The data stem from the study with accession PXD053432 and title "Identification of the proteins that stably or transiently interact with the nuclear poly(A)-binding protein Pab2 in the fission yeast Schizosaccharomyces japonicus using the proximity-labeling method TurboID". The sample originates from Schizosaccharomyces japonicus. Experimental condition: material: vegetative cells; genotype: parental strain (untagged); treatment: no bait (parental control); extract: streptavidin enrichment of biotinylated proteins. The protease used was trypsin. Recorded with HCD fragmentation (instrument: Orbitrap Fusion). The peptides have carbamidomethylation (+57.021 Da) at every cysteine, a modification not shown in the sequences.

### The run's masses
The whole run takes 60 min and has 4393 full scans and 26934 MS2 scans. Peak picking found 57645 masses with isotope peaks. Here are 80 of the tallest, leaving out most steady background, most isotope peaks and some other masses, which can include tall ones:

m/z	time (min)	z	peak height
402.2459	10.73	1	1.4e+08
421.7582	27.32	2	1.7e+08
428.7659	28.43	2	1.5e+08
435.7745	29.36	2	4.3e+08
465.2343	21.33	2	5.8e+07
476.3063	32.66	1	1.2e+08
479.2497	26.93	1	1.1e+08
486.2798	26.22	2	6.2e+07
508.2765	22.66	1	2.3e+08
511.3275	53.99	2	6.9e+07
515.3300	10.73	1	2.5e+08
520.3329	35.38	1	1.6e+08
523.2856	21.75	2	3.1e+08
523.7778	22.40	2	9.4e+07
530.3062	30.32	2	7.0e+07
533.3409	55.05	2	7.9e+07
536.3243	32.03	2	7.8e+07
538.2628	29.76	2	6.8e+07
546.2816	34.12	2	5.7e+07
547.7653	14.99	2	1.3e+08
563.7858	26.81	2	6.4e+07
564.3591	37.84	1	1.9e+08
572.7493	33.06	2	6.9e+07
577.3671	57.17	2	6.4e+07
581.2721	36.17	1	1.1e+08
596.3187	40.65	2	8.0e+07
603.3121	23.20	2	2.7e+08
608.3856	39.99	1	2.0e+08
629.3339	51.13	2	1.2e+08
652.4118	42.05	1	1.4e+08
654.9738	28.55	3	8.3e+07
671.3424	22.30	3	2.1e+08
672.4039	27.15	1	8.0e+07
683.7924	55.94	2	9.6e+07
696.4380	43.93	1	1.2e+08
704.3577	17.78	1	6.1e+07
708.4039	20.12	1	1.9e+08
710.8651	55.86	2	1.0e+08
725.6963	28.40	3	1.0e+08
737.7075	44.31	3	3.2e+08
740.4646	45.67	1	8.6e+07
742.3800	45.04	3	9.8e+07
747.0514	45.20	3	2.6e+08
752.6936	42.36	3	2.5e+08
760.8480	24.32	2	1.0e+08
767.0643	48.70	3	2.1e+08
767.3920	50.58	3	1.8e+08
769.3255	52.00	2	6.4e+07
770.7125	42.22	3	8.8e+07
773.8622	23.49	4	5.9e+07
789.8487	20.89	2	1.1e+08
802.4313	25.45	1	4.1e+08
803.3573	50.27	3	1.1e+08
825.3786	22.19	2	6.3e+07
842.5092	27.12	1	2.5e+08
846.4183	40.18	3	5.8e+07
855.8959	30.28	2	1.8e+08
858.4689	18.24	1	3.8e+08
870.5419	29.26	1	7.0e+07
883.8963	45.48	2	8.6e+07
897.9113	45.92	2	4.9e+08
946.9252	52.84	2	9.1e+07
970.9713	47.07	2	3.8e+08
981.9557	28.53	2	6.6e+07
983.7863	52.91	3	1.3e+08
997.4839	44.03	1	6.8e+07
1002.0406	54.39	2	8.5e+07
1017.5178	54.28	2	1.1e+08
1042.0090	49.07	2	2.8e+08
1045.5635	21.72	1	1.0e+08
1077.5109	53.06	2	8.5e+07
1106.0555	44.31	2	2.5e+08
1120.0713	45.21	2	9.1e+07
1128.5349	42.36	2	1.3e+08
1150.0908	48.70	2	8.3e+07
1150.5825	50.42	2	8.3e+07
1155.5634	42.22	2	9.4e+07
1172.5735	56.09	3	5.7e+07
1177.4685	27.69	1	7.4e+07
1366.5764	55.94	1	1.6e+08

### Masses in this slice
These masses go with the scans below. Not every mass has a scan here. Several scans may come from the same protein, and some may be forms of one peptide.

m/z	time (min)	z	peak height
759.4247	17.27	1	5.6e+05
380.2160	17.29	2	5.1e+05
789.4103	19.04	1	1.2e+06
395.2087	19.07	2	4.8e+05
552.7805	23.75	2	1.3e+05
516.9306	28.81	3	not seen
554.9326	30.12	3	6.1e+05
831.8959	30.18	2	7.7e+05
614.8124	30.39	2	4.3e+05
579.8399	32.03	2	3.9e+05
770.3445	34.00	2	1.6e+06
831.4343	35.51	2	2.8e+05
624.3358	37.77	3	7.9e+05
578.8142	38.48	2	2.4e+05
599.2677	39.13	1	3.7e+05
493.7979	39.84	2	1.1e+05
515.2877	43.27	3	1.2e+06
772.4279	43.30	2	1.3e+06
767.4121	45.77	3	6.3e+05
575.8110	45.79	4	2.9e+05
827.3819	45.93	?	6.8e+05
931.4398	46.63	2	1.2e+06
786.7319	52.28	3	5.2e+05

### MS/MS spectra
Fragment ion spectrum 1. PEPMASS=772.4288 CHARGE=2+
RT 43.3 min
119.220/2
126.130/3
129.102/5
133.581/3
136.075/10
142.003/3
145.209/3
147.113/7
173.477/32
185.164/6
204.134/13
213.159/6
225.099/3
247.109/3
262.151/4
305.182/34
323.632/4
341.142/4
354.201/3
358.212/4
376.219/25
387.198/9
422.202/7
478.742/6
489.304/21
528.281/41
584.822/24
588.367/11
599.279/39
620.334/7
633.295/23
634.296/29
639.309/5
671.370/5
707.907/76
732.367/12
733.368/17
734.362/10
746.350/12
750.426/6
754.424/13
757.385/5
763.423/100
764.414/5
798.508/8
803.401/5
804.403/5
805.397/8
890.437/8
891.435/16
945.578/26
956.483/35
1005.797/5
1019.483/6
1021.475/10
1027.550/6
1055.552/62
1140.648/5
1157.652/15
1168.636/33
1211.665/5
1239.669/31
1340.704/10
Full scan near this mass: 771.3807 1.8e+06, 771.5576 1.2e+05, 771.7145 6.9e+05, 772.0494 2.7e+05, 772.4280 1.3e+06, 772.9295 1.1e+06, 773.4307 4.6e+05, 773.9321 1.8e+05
Fragment matches: 147.113 y1 +K, 204.134 y2 +G, 305.182 y3 +T, 376.219 y4 +A, 489.304 y5 +L, 588.367 y6 +V, 798.508 y8 +PI, 945.578 y9 +F, 1157.652 y11 +PD, 707.907 y13++ +TR, 387.198 b3 +ETR, 599.279 b5 +PD, 746.350 b6 +F, 422.202 b7++ +P, 956.483 b8 +I, 478.742 b8++, 1055.552 b9 +V, 528.281 b9++, 1168.636 b10 +L, 584.822 b10++, 1239.669 b11 +A, 620.334 b11++, 129.102 y1-H2O, 358.212 y4-H2O, 1027.550 a9, 763.423 parent-H2O++, 185.164 int. IV-CO, 213.159 int. IV
Candidate: ETRPDFPIVLATGK, near certain
From: Nucleotide-sugar phosphatase (SJAG_04579, B6K773)

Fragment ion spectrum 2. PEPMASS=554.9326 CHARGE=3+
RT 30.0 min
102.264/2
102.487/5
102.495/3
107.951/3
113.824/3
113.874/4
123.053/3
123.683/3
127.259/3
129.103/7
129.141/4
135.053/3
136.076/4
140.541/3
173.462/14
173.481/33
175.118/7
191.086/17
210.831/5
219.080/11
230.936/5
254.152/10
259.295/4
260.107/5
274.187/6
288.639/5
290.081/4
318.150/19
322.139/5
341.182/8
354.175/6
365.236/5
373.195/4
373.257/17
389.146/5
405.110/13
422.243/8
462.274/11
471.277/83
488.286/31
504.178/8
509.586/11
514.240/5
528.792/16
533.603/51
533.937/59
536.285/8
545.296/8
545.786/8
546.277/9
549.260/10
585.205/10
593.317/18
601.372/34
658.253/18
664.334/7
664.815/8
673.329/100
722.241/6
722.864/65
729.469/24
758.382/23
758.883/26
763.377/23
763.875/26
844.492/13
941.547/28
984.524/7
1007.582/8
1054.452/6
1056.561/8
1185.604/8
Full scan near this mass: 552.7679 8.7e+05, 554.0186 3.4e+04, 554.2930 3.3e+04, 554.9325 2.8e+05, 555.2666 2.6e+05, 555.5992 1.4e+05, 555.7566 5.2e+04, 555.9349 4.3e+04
Fragment matches: 175.118 y1 +R, 274.187 y2 +V, 373.257 y3 +V, 488.286 y4 +D, 601.372 y5 +L, 729.469 y6 +K, 365.236 y6++, 844.492 y7 +D, 941.547 y8 +P, 471.277 y8++, 1056.561 y9 +D, 528.792 y9++, 1185.604 y10 +E, 593.317 y10++, 673.329 y11++ +C, 722.864 y12++ +V, 758.382 y13++ +A, 219.080 b2 +M[+15.9949]A, 318.150 b3 +V, 722.241 b6 +CED, 462.274 y8-H2O++, 664.815 y11-NH3++, 254.152 b3-CH4SO, 658.253 b6-CH4SO, 191.086 a2, 533.603 parent-CH4SO+++, 549.260 parent-NH3+++, 260.107 int. VC, 290.081 int. CE, 341.182 int. PDK, 405.110 int. CED, 504.178 int. VCED, 533.937 parent-CH4SO+++ M+1, 758.883 y13++ M+1
Candidate: M[+15.9949]AVCEDPDKLDVVR, near certain
From: Nucleotide-sugar phosphatase (SJAG_04579, B6K773)

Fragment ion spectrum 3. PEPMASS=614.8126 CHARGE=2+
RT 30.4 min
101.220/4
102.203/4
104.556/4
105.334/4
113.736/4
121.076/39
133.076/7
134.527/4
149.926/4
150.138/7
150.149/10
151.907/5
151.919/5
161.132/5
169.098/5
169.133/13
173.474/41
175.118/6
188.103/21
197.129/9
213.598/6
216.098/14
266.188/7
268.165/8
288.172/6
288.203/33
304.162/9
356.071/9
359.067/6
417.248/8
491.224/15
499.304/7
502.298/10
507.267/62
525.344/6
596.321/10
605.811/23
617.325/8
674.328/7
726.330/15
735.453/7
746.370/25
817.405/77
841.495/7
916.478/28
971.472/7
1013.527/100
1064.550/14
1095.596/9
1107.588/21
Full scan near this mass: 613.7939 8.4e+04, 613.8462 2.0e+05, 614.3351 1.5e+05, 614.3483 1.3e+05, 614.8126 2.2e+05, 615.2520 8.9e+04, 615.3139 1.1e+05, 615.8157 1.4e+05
Fragment matches: 175.118 y1 +R, 288.203 y2 +L, 502.298 y4 +VD, 617.325 y5 +D, 746.370 y6 +E, 817.405 y7 +A, 916.478 y8 +V, 1013.527 y9 +P, 507.267 y9++, 216.098 b2 +NT, 188.103 a2, 605.811 parent-H2O++, 169.133 int. PV-CO, 197.129 int. PV, 268.165 int. PVA
Candidate: NTPVAEDVDLR, near certain
From: AAA family ATPase Cdc48 (cdc48, B6K3Z7)

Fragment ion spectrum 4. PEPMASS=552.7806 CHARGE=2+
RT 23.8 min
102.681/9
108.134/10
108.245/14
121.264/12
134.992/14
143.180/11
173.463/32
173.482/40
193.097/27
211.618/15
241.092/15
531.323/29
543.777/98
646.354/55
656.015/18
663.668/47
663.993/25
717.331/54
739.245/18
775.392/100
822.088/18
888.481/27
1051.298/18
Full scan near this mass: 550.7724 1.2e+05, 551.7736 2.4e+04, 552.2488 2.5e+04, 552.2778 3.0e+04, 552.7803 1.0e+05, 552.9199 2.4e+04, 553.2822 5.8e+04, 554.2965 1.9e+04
Fragment matches: 531.323 y4, 646.354 y5 +D, 775.392 y6 +E, 888.481 y7 +I, 543.777 parent-H2O++
Candidate: ESIEDDIKR, very likely
From: AAA family ATPase Cdc48 (cdc48, B6K3Z7)

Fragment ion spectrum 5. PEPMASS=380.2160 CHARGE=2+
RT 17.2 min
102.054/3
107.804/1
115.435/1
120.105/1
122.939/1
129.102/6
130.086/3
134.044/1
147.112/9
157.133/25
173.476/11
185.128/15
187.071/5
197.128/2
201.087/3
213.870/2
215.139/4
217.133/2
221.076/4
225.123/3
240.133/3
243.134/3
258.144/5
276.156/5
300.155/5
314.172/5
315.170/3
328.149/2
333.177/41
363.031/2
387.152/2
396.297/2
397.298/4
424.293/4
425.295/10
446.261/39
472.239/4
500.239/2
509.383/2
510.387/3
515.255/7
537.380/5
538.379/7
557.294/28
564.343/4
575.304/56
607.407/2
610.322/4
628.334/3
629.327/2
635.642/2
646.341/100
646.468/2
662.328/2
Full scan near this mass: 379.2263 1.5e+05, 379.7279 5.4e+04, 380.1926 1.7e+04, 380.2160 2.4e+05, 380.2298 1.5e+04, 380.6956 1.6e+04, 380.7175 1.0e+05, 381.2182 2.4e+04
Fragment matches: 147.112 y1 +K, 276.156 y2 +E, 333.177 y3 +G, 446.261 y4 +I, 575.304 y5 +E, 646.341 y6 +A, 185.128 b2 +LA, 314.172 b3 +E, 129.102 y1-H2O, 130.086 y1-NH3, 258.144 y2-H2O, 315.170 y3-H2O, 557.294 y5-H2O, 628.334 y6-H2O, 157.133 a2, 187.071 int. GE, 201.087 int. AE, 215.139 int. EI-CO, 225.123 int. EI-H2O, 243.134 int. EI, 300.155 int. EIG, 102.054 E immonium
Candidate: LAEIGEK, near certain
From: Nucleotide-sugar phosphatase (SJAG_04579, B6K773)

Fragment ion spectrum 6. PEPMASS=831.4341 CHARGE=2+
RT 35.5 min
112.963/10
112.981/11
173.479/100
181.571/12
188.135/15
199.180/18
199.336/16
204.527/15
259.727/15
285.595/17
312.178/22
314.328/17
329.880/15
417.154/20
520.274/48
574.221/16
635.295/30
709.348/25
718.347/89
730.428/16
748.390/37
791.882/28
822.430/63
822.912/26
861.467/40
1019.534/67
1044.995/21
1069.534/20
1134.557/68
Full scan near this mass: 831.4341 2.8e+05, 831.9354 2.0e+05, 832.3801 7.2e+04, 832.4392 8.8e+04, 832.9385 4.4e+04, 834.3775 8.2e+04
Fragment matches: 312.178 y2 +HR, 520.274 y4 +AH, 635.295 y5 +D, 748.390 y6 +L, 861.467 y7 +L, 1019.534 y9 +GT, 1134.557 y10 +D, 718.347 y13++ +SDV, 709.348 y13-H2O++, 199.180 a2, 822.430 parent-H2O++, 822.912 parent-NH3++
Candidate: LISDVDGTLLDAHHR, near certain
From: Nucleotide-sugar phosphatase (SJAG_04579, B6K773)

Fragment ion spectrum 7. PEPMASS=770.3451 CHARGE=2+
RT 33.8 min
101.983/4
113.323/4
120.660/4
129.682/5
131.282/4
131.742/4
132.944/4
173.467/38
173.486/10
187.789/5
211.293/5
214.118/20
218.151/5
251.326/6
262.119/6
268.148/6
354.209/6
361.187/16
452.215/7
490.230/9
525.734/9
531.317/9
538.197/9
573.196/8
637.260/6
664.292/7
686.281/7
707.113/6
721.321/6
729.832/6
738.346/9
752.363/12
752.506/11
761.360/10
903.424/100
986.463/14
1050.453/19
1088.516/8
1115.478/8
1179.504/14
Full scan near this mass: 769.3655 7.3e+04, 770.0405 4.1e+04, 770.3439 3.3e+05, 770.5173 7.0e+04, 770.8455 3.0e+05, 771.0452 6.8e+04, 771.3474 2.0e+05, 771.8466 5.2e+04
Fragment matches: 218.151 y2 +AK, 531.317 y5 +EAI, 903.424 y8 +PCD, 452.215 y8++, 1050.453 y9 +M[+15.9949], 525.734 y9++, 1179.504 y10 +E, 214.118 b2 +VN, 361.187 b3 +F, 490.230 b4 +E, 637.260 b5 +M[+15.9949], 986.463 y9-CH4SO, 738.346 parent-CH4SO++, 262.119 int. NF, 538.197 int. NFEM[+15.9949], 573.196 int. PCDEA, 686.281 int. PCDEAI
Candidate: VNFEM[+15.9949]PCDEAIAK, near certain
From: Nucleotide-sugar phosphatase (SJAG_04579, B6K773)

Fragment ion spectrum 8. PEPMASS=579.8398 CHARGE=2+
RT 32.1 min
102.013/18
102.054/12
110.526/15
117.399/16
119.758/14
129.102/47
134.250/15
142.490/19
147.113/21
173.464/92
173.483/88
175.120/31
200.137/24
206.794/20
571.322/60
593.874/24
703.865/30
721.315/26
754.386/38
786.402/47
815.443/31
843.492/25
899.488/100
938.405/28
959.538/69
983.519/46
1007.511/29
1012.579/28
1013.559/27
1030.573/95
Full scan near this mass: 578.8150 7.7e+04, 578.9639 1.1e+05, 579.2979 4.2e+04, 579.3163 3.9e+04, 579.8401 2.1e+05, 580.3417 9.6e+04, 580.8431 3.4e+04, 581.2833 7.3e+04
Fragment matches: 147.113 y1 +K, 959.538 y9, 1030.573 y10 +A, 200.137 b2 +KA, 786.402 b8, 899.488 b9 +I, 1012.579 b10 +L, 129.102 y1-H2O, 1013.559 y10-NH3, 571.322 parent-NH3++, 102.054 E immonium
Candidate: KAEDVATAILK, near certain
From: AAA family ATPase Cdc48 (cdc48, B6K3Z7)

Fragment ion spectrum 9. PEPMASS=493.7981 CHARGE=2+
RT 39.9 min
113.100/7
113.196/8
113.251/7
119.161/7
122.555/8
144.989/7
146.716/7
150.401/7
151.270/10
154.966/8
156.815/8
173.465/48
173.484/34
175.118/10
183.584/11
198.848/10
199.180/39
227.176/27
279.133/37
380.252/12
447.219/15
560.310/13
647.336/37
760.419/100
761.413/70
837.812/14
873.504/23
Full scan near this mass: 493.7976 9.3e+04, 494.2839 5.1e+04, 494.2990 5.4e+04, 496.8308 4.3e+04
Fragment matches: 447.219 y4, 647.336 y6 +SL, 760.419 y7 +L, 873.504 y8 +L, 227.176 b2 +LL, 199.180 a2
Candidate: LLLSLGNEK, very likely
From: Ribonucleotide reductase small subunit Suc22 (suc22, B6JWW0)

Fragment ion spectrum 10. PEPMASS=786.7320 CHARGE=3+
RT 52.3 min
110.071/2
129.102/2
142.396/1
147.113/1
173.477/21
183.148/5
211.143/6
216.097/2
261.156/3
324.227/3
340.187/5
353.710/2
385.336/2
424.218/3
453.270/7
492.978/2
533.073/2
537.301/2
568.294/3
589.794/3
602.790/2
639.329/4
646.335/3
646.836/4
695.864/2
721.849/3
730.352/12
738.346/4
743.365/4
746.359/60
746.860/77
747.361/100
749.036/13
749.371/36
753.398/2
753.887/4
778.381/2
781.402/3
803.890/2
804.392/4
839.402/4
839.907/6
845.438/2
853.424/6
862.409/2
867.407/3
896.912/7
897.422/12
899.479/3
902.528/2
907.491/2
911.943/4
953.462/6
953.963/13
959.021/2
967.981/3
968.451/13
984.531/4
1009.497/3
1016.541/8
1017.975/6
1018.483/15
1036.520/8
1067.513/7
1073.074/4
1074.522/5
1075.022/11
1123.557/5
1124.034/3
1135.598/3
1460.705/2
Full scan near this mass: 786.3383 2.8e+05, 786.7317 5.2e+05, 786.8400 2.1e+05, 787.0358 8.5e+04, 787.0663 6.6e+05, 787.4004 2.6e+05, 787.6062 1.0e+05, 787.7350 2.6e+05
Fragment matches: 147.113 y1 +K, 261.156 y2 +N, 424.218 y3 +Y, 537.301 y4 +L, 853.424 y7 +GCV, 968.451 y8 +N[+0.9840], 1067.513 y9 +V, 602.790 y10++ +H, 730.352 y13++ +PSA, 803.890 y14++ +F, 839.402 y15++ +A, 896.912 y16++ +D, 953.462 y17++ +L, 1017.975 y18++ +E, 1074.522 y19++ +L, 749.036 y20+++ +P, 211.143 b2 +IP, 324.227 b3 +L, 453.270 b4 +E, 899.479 b8, 646.335 b12++, 695.864 b13++ +V, 967.981 b18++, 129.102 y1-H2O, 721.849 y13-NH3++, 183.148 a2, 110.071 H immonium, 646.836 b12++ M+1, 804.392 y14++ M+1, 839.907 y15++ M+1, 953.963 y17++ M+1, 1075.022 y19++ M+1
Candidate: IPLELDAFPSAHVN[+0.9840]GCVLYNK, near certain
From: Nucleotide-sugar phosphatase (SJAG_04579, B6K773)

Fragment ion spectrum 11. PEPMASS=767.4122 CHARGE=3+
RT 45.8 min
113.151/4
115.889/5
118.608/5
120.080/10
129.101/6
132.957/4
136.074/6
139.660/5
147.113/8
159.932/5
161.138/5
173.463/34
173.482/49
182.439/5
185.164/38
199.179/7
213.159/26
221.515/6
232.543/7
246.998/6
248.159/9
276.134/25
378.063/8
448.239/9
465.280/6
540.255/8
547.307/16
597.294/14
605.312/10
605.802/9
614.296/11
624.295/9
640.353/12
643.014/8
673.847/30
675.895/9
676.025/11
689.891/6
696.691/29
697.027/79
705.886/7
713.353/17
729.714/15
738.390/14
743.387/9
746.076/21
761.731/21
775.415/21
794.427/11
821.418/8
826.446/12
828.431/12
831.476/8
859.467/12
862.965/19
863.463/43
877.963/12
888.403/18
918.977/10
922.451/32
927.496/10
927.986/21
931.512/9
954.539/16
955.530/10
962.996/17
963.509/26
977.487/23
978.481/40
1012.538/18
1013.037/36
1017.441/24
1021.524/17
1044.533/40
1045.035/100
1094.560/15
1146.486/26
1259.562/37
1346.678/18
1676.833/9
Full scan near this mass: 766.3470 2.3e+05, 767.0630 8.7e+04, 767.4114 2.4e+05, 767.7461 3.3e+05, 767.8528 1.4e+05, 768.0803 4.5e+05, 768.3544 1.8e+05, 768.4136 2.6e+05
Fragment matches: 147.113 y1 +K, 248.159 y2 +T, 448.239 y4 +EA, 547.307 y5 +V, 775.415 y7 +EV, 922.451 y8 +M[+15.9949], 1021.524 y9 +V, 1346.678 y12 +PEV, 673.847 y12++, 794.427 y14++ +LK, 862.965 y15++ +H, 927.496 y16++ +E, 962.996 y17++ +A, 1044.533 y18++ +Y, 696.691 y18+++, 729.714 y19+++ +V, 213.159 b2 +IV, 713.353 b6, 826.446 b7 +L, 954.539 b8 +K, 640.353 b11++ +PEV, 689.891 b12++ +V, 129.101 y1-H2O, 918.977 y16-NH3++, 1012.538 y18-CH4SO++, 185.164 a2, 746.076 parent-CH4SO+++, 761.731 parent-NH3+++, 136.074 Y immonium, 1013.037 y18-CH4SO++ M+1
Candidate: IVYAEHLKPEVVM[+15.9949]EVVEATK, near certain
From: Nucleotide-sugar phosphatase (SJAG_04579, B6K773)

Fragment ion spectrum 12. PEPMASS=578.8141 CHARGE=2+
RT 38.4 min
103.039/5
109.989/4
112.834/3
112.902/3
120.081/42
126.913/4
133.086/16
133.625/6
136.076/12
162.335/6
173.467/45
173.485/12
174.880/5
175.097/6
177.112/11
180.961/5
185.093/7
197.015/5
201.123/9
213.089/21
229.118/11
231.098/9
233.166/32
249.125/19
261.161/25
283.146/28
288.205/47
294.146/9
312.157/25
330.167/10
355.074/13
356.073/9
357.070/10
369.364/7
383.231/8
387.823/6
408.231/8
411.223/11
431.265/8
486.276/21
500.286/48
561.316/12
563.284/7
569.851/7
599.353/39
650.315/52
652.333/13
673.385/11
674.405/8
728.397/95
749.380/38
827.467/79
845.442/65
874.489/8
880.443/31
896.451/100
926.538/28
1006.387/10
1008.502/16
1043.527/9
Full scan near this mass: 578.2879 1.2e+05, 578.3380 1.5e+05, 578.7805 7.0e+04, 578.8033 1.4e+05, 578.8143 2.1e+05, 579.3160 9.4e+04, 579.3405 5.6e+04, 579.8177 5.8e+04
Fragment matches: 288.205 y2 +IR, 500.286 y4 +PD, 599.353 y5 +V, 728.397 y6 +E, 827.467 y7 +V, 926.538 y8 +V, 231.098 b2 +ET, 330.167 b3 +V, 213.089 b2-H2O, 312.157 b3-H2O, 411.223 b4-H2O
Candidate: ETVVEVPDIR, near certain
From: AAA family ATPase Cdc48 (cdc48, B6K3Z7)

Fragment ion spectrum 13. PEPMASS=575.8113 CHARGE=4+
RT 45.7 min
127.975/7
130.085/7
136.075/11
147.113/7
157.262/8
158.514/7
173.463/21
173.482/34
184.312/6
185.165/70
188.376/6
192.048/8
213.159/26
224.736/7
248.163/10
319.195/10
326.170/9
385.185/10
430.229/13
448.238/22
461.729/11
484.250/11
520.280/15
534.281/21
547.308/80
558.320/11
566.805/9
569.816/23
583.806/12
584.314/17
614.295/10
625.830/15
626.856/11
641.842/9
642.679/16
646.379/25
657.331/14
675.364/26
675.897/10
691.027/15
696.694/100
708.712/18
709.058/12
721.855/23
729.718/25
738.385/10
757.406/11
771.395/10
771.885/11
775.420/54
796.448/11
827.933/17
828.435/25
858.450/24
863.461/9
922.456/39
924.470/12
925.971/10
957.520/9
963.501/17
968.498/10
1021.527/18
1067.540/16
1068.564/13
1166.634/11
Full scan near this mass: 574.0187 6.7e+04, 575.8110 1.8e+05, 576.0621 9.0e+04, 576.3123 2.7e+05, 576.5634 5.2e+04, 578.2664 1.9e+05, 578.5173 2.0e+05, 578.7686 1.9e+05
The same neutral mass as scan 11, at another charge and at about the same time. The peaks in common include scan 11's y2, y4, y5, y7, y8, y9, y18+++ and y19+++.
Fragment matches: 147.113 y1 +K, 248.163 y2 +T, 319.195 y3 +A, 448.238 y4 +E, 547.308 y5 +V, 646.379 y6 +V, 775.420 y7 +E, 922.456 y8 +M[+15.9949], 461.729 y8++, 1021.527 y9 +V, 696.694 y18+++, 729.718 y19+++ +V, 213.159 b2 +IV, 827.933 b14++, 130.085 y1-NH3, 430.229 y4-H2O, 757.406 y7-H2O, 957.520 y9-CH4SO, 1068.564 b19-H2O++, 185.165 a2, 326.170 int. PEV, 136.075 Y immonium, 828.435 b14++ M+1
Candidate: IVYAEHLKPEVVM[+15.9949]EVVEATK, near certain
From: Nucleotide-sugar phosphatase (SJAG_04579, B6K773)

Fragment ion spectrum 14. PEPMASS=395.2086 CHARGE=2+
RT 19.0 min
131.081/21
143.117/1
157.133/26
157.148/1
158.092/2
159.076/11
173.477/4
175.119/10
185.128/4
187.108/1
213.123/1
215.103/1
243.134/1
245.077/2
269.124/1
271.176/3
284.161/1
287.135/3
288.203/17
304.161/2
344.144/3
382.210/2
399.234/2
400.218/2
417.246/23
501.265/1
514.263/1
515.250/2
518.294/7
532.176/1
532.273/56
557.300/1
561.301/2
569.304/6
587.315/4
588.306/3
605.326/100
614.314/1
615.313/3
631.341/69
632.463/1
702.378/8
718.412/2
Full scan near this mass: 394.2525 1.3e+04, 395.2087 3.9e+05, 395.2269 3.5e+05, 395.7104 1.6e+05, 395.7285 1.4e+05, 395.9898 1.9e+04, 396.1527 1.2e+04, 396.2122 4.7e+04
Fragment matches: 175.119 y1 +R, 288.203 y2 +I, 417.246 y3 +E, 532.273 y4 +D, 631.341 y5 +V, 702.378 y6 +A, 159.076 b2 +SA, 158.092 y1-NH3, 271.176 y2-NH3, 399.234 y3-H2O, 400.218 y3-NH3, 514.263 y4-H2O, 515.250 y4-NH3, 614.314 y5-NH3, 131.081 a2, 187.108 int. VD-CO, 215.103 int. VD, 243.134 int. EI, 245.077 int. DE, 344.144 int. VDE
Candidate: SAVDEIR, near certain
From: Nucleotide-sugar phosphatase (SJAG_04579, B6K773)

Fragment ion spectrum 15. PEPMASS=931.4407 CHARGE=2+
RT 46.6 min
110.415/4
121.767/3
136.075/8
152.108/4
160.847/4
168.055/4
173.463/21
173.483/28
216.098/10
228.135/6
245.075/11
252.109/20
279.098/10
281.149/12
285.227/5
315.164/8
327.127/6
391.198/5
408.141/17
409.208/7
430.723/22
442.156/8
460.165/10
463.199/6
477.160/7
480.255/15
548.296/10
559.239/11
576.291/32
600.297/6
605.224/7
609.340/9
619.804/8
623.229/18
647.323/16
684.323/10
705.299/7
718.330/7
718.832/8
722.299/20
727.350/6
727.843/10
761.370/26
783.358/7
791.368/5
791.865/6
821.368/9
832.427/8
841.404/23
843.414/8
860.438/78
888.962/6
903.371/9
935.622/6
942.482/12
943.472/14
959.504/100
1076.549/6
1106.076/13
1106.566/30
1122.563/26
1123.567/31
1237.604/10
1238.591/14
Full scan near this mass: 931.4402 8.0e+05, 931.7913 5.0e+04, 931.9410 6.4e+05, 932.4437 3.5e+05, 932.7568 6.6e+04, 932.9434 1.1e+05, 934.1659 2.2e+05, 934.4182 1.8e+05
Fragment matches: 281.149 y2 +VY, 409.208 y3 +Q, 903.371 y7, 252.109 b2 +HN, 463.199 b4 +PN, 576.291 b5 +I, 647.323 b6 +A, 761.370 b7 +N, 860.438 b8 +V, 430.723 b8++, 959.504 b9 +V, 480.255 b9++, 1122.563 b10 +Y, 1237.604 b11 +D, 791.368 b14++ +ESQ, 391.198 y3-H2O, 722.299 y6-H2O, 843.414 b8-NH3, 942.482 b9-NH3, 718.330 b13-H2O++, 718.832 b13-NH3++, 548.296 a5, 216.098 int. SQ, 228.135 int. NI, 245.075 int. DE, 279.098 int. YD, 315.164 int. SQV, 408.141 int. YDE, 460.165 int. DESQ, 136.075 Y immonium, 791.865 b14++ M+1, 1123.567 b10 M+1
Candidate: HNPNIANVVYDESQVY, near certain
From: Nucleotide-sugar phosphatase (SJAG_04579, B6K773)

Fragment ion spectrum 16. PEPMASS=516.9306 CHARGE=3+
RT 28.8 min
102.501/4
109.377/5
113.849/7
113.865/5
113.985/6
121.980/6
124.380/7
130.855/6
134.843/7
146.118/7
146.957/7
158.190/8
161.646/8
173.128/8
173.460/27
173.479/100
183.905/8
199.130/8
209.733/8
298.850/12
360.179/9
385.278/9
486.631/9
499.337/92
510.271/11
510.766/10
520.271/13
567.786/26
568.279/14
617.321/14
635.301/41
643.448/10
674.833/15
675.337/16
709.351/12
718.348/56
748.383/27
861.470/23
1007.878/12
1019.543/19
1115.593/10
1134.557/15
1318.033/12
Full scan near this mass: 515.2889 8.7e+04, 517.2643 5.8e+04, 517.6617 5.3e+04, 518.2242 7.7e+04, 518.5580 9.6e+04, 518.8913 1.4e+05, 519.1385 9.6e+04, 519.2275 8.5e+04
Against scan 6, the neutral mass is about 113.08 Da lighter. Shared peaks include that scan's y4, y5, y6, y7, y9, y10 and y13++.
Fragment matches: 520.271 y4, 635.301 y5 +D, 748.383 y6 +L, 861.470 y7 +L, 1019.543 y9 +GT, 510.271 y9++, 1134.557 y10 +D, 567.786 y10++, 617.321 y11++ +V, 674.833 y12++ +D, 718.348 y13++ +S, 709.351 y13-H2O++, 173.128 a2, 675.337 y12++ M+1
Candidate: ISDVDGTLLDAHHR, near certain
From: Nucleotide-sugar phosphatase (SJAG_04579, B6K773)

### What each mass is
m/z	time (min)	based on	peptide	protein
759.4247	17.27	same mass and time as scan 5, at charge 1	LAEIGEK	Nucleotide-sugar phosphatase (B6K773)
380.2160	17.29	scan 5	LAEIGEK	Nucleotide-sugar phosphatase (B6K773)
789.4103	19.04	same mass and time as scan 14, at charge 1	SAVDEIR	Nucleotide-sugar phosphatase (B6K773)
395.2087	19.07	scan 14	SAVDEIR	Nucleotide-sugar phosphatase (B6K773)
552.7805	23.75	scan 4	ESIEDDIKR	cdc48
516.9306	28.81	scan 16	ISDVDGTLLDAHHR	Nucleotide-sugar phosphatase (B6K773)
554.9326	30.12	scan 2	M[+15.9949]AVCEDPDKLDVVR	Nucleotide-sugar phosphatase (B6K773)
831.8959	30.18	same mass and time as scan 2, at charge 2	M[+15.9949]AVCEDPDKLDVVR	Nucleotide-sugar phosphatase (B6K773)
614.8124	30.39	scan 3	NTPVAEDVDLR	cdc48
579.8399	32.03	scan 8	KAEDVATAILK	cdc48
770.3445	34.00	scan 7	VNFEM[+15.9949]PCDEAIAK	Nucleotide-sugar phosphatase (B6K773)
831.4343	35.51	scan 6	LISDVDGTLLDAHHR	Nucleotide-sugar phosphatase (B6K773)
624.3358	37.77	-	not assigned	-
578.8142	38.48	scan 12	ETVVEVPDIR	cdc48
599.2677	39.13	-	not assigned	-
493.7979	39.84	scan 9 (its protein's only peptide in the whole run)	LLLSLGNEK	suc22 (rests on one peptide)
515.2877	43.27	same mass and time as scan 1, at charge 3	ETRPDFPIVLATGK	Nucleotide-sugar phosphatase (B6K773)
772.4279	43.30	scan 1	ETRPDFPIVLATGK	Nucleotide-sugar phosphatase (B6K773)
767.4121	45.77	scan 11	IVYAEHLKPEVVM[+15.9949]EVVEATK	Nucleotide-sugar phosphatase (B6K773)
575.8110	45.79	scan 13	IVYAEHLKPEVVM[+15.9949]EVVEATK	Nucleotide-sugar phosphatase (B6K773)
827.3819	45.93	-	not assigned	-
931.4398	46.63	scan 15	HNPNIANVVYDESQVY	Nucleotide-sugar phosphatase (B6K773)
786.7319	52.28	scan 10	IPLELDAFPSAHVN[+0.9840]GCVLYNK	Nucleotide-sugar phosphatase (B6K773)

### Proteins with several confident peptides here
- Scans 1, 2, 5, 6, 7, 10, 11, 13, 14, 15 and 16: 10 peptides of Nucleotide-sugar phosphatase (SJAG_04579, B6K773). These scans cover residues 20-34, 48-61, 64-91, 94-129, 144-163 and 174-187 of its 301 residues.
- Scans 3, 4, 8 and 12: 4 peptides of AAA family ATPase Cdc48 (cdc48, B6K3Z7). These scans cover residues 26-36, 484-493, 680-690 and 718-726 of its 813 residues.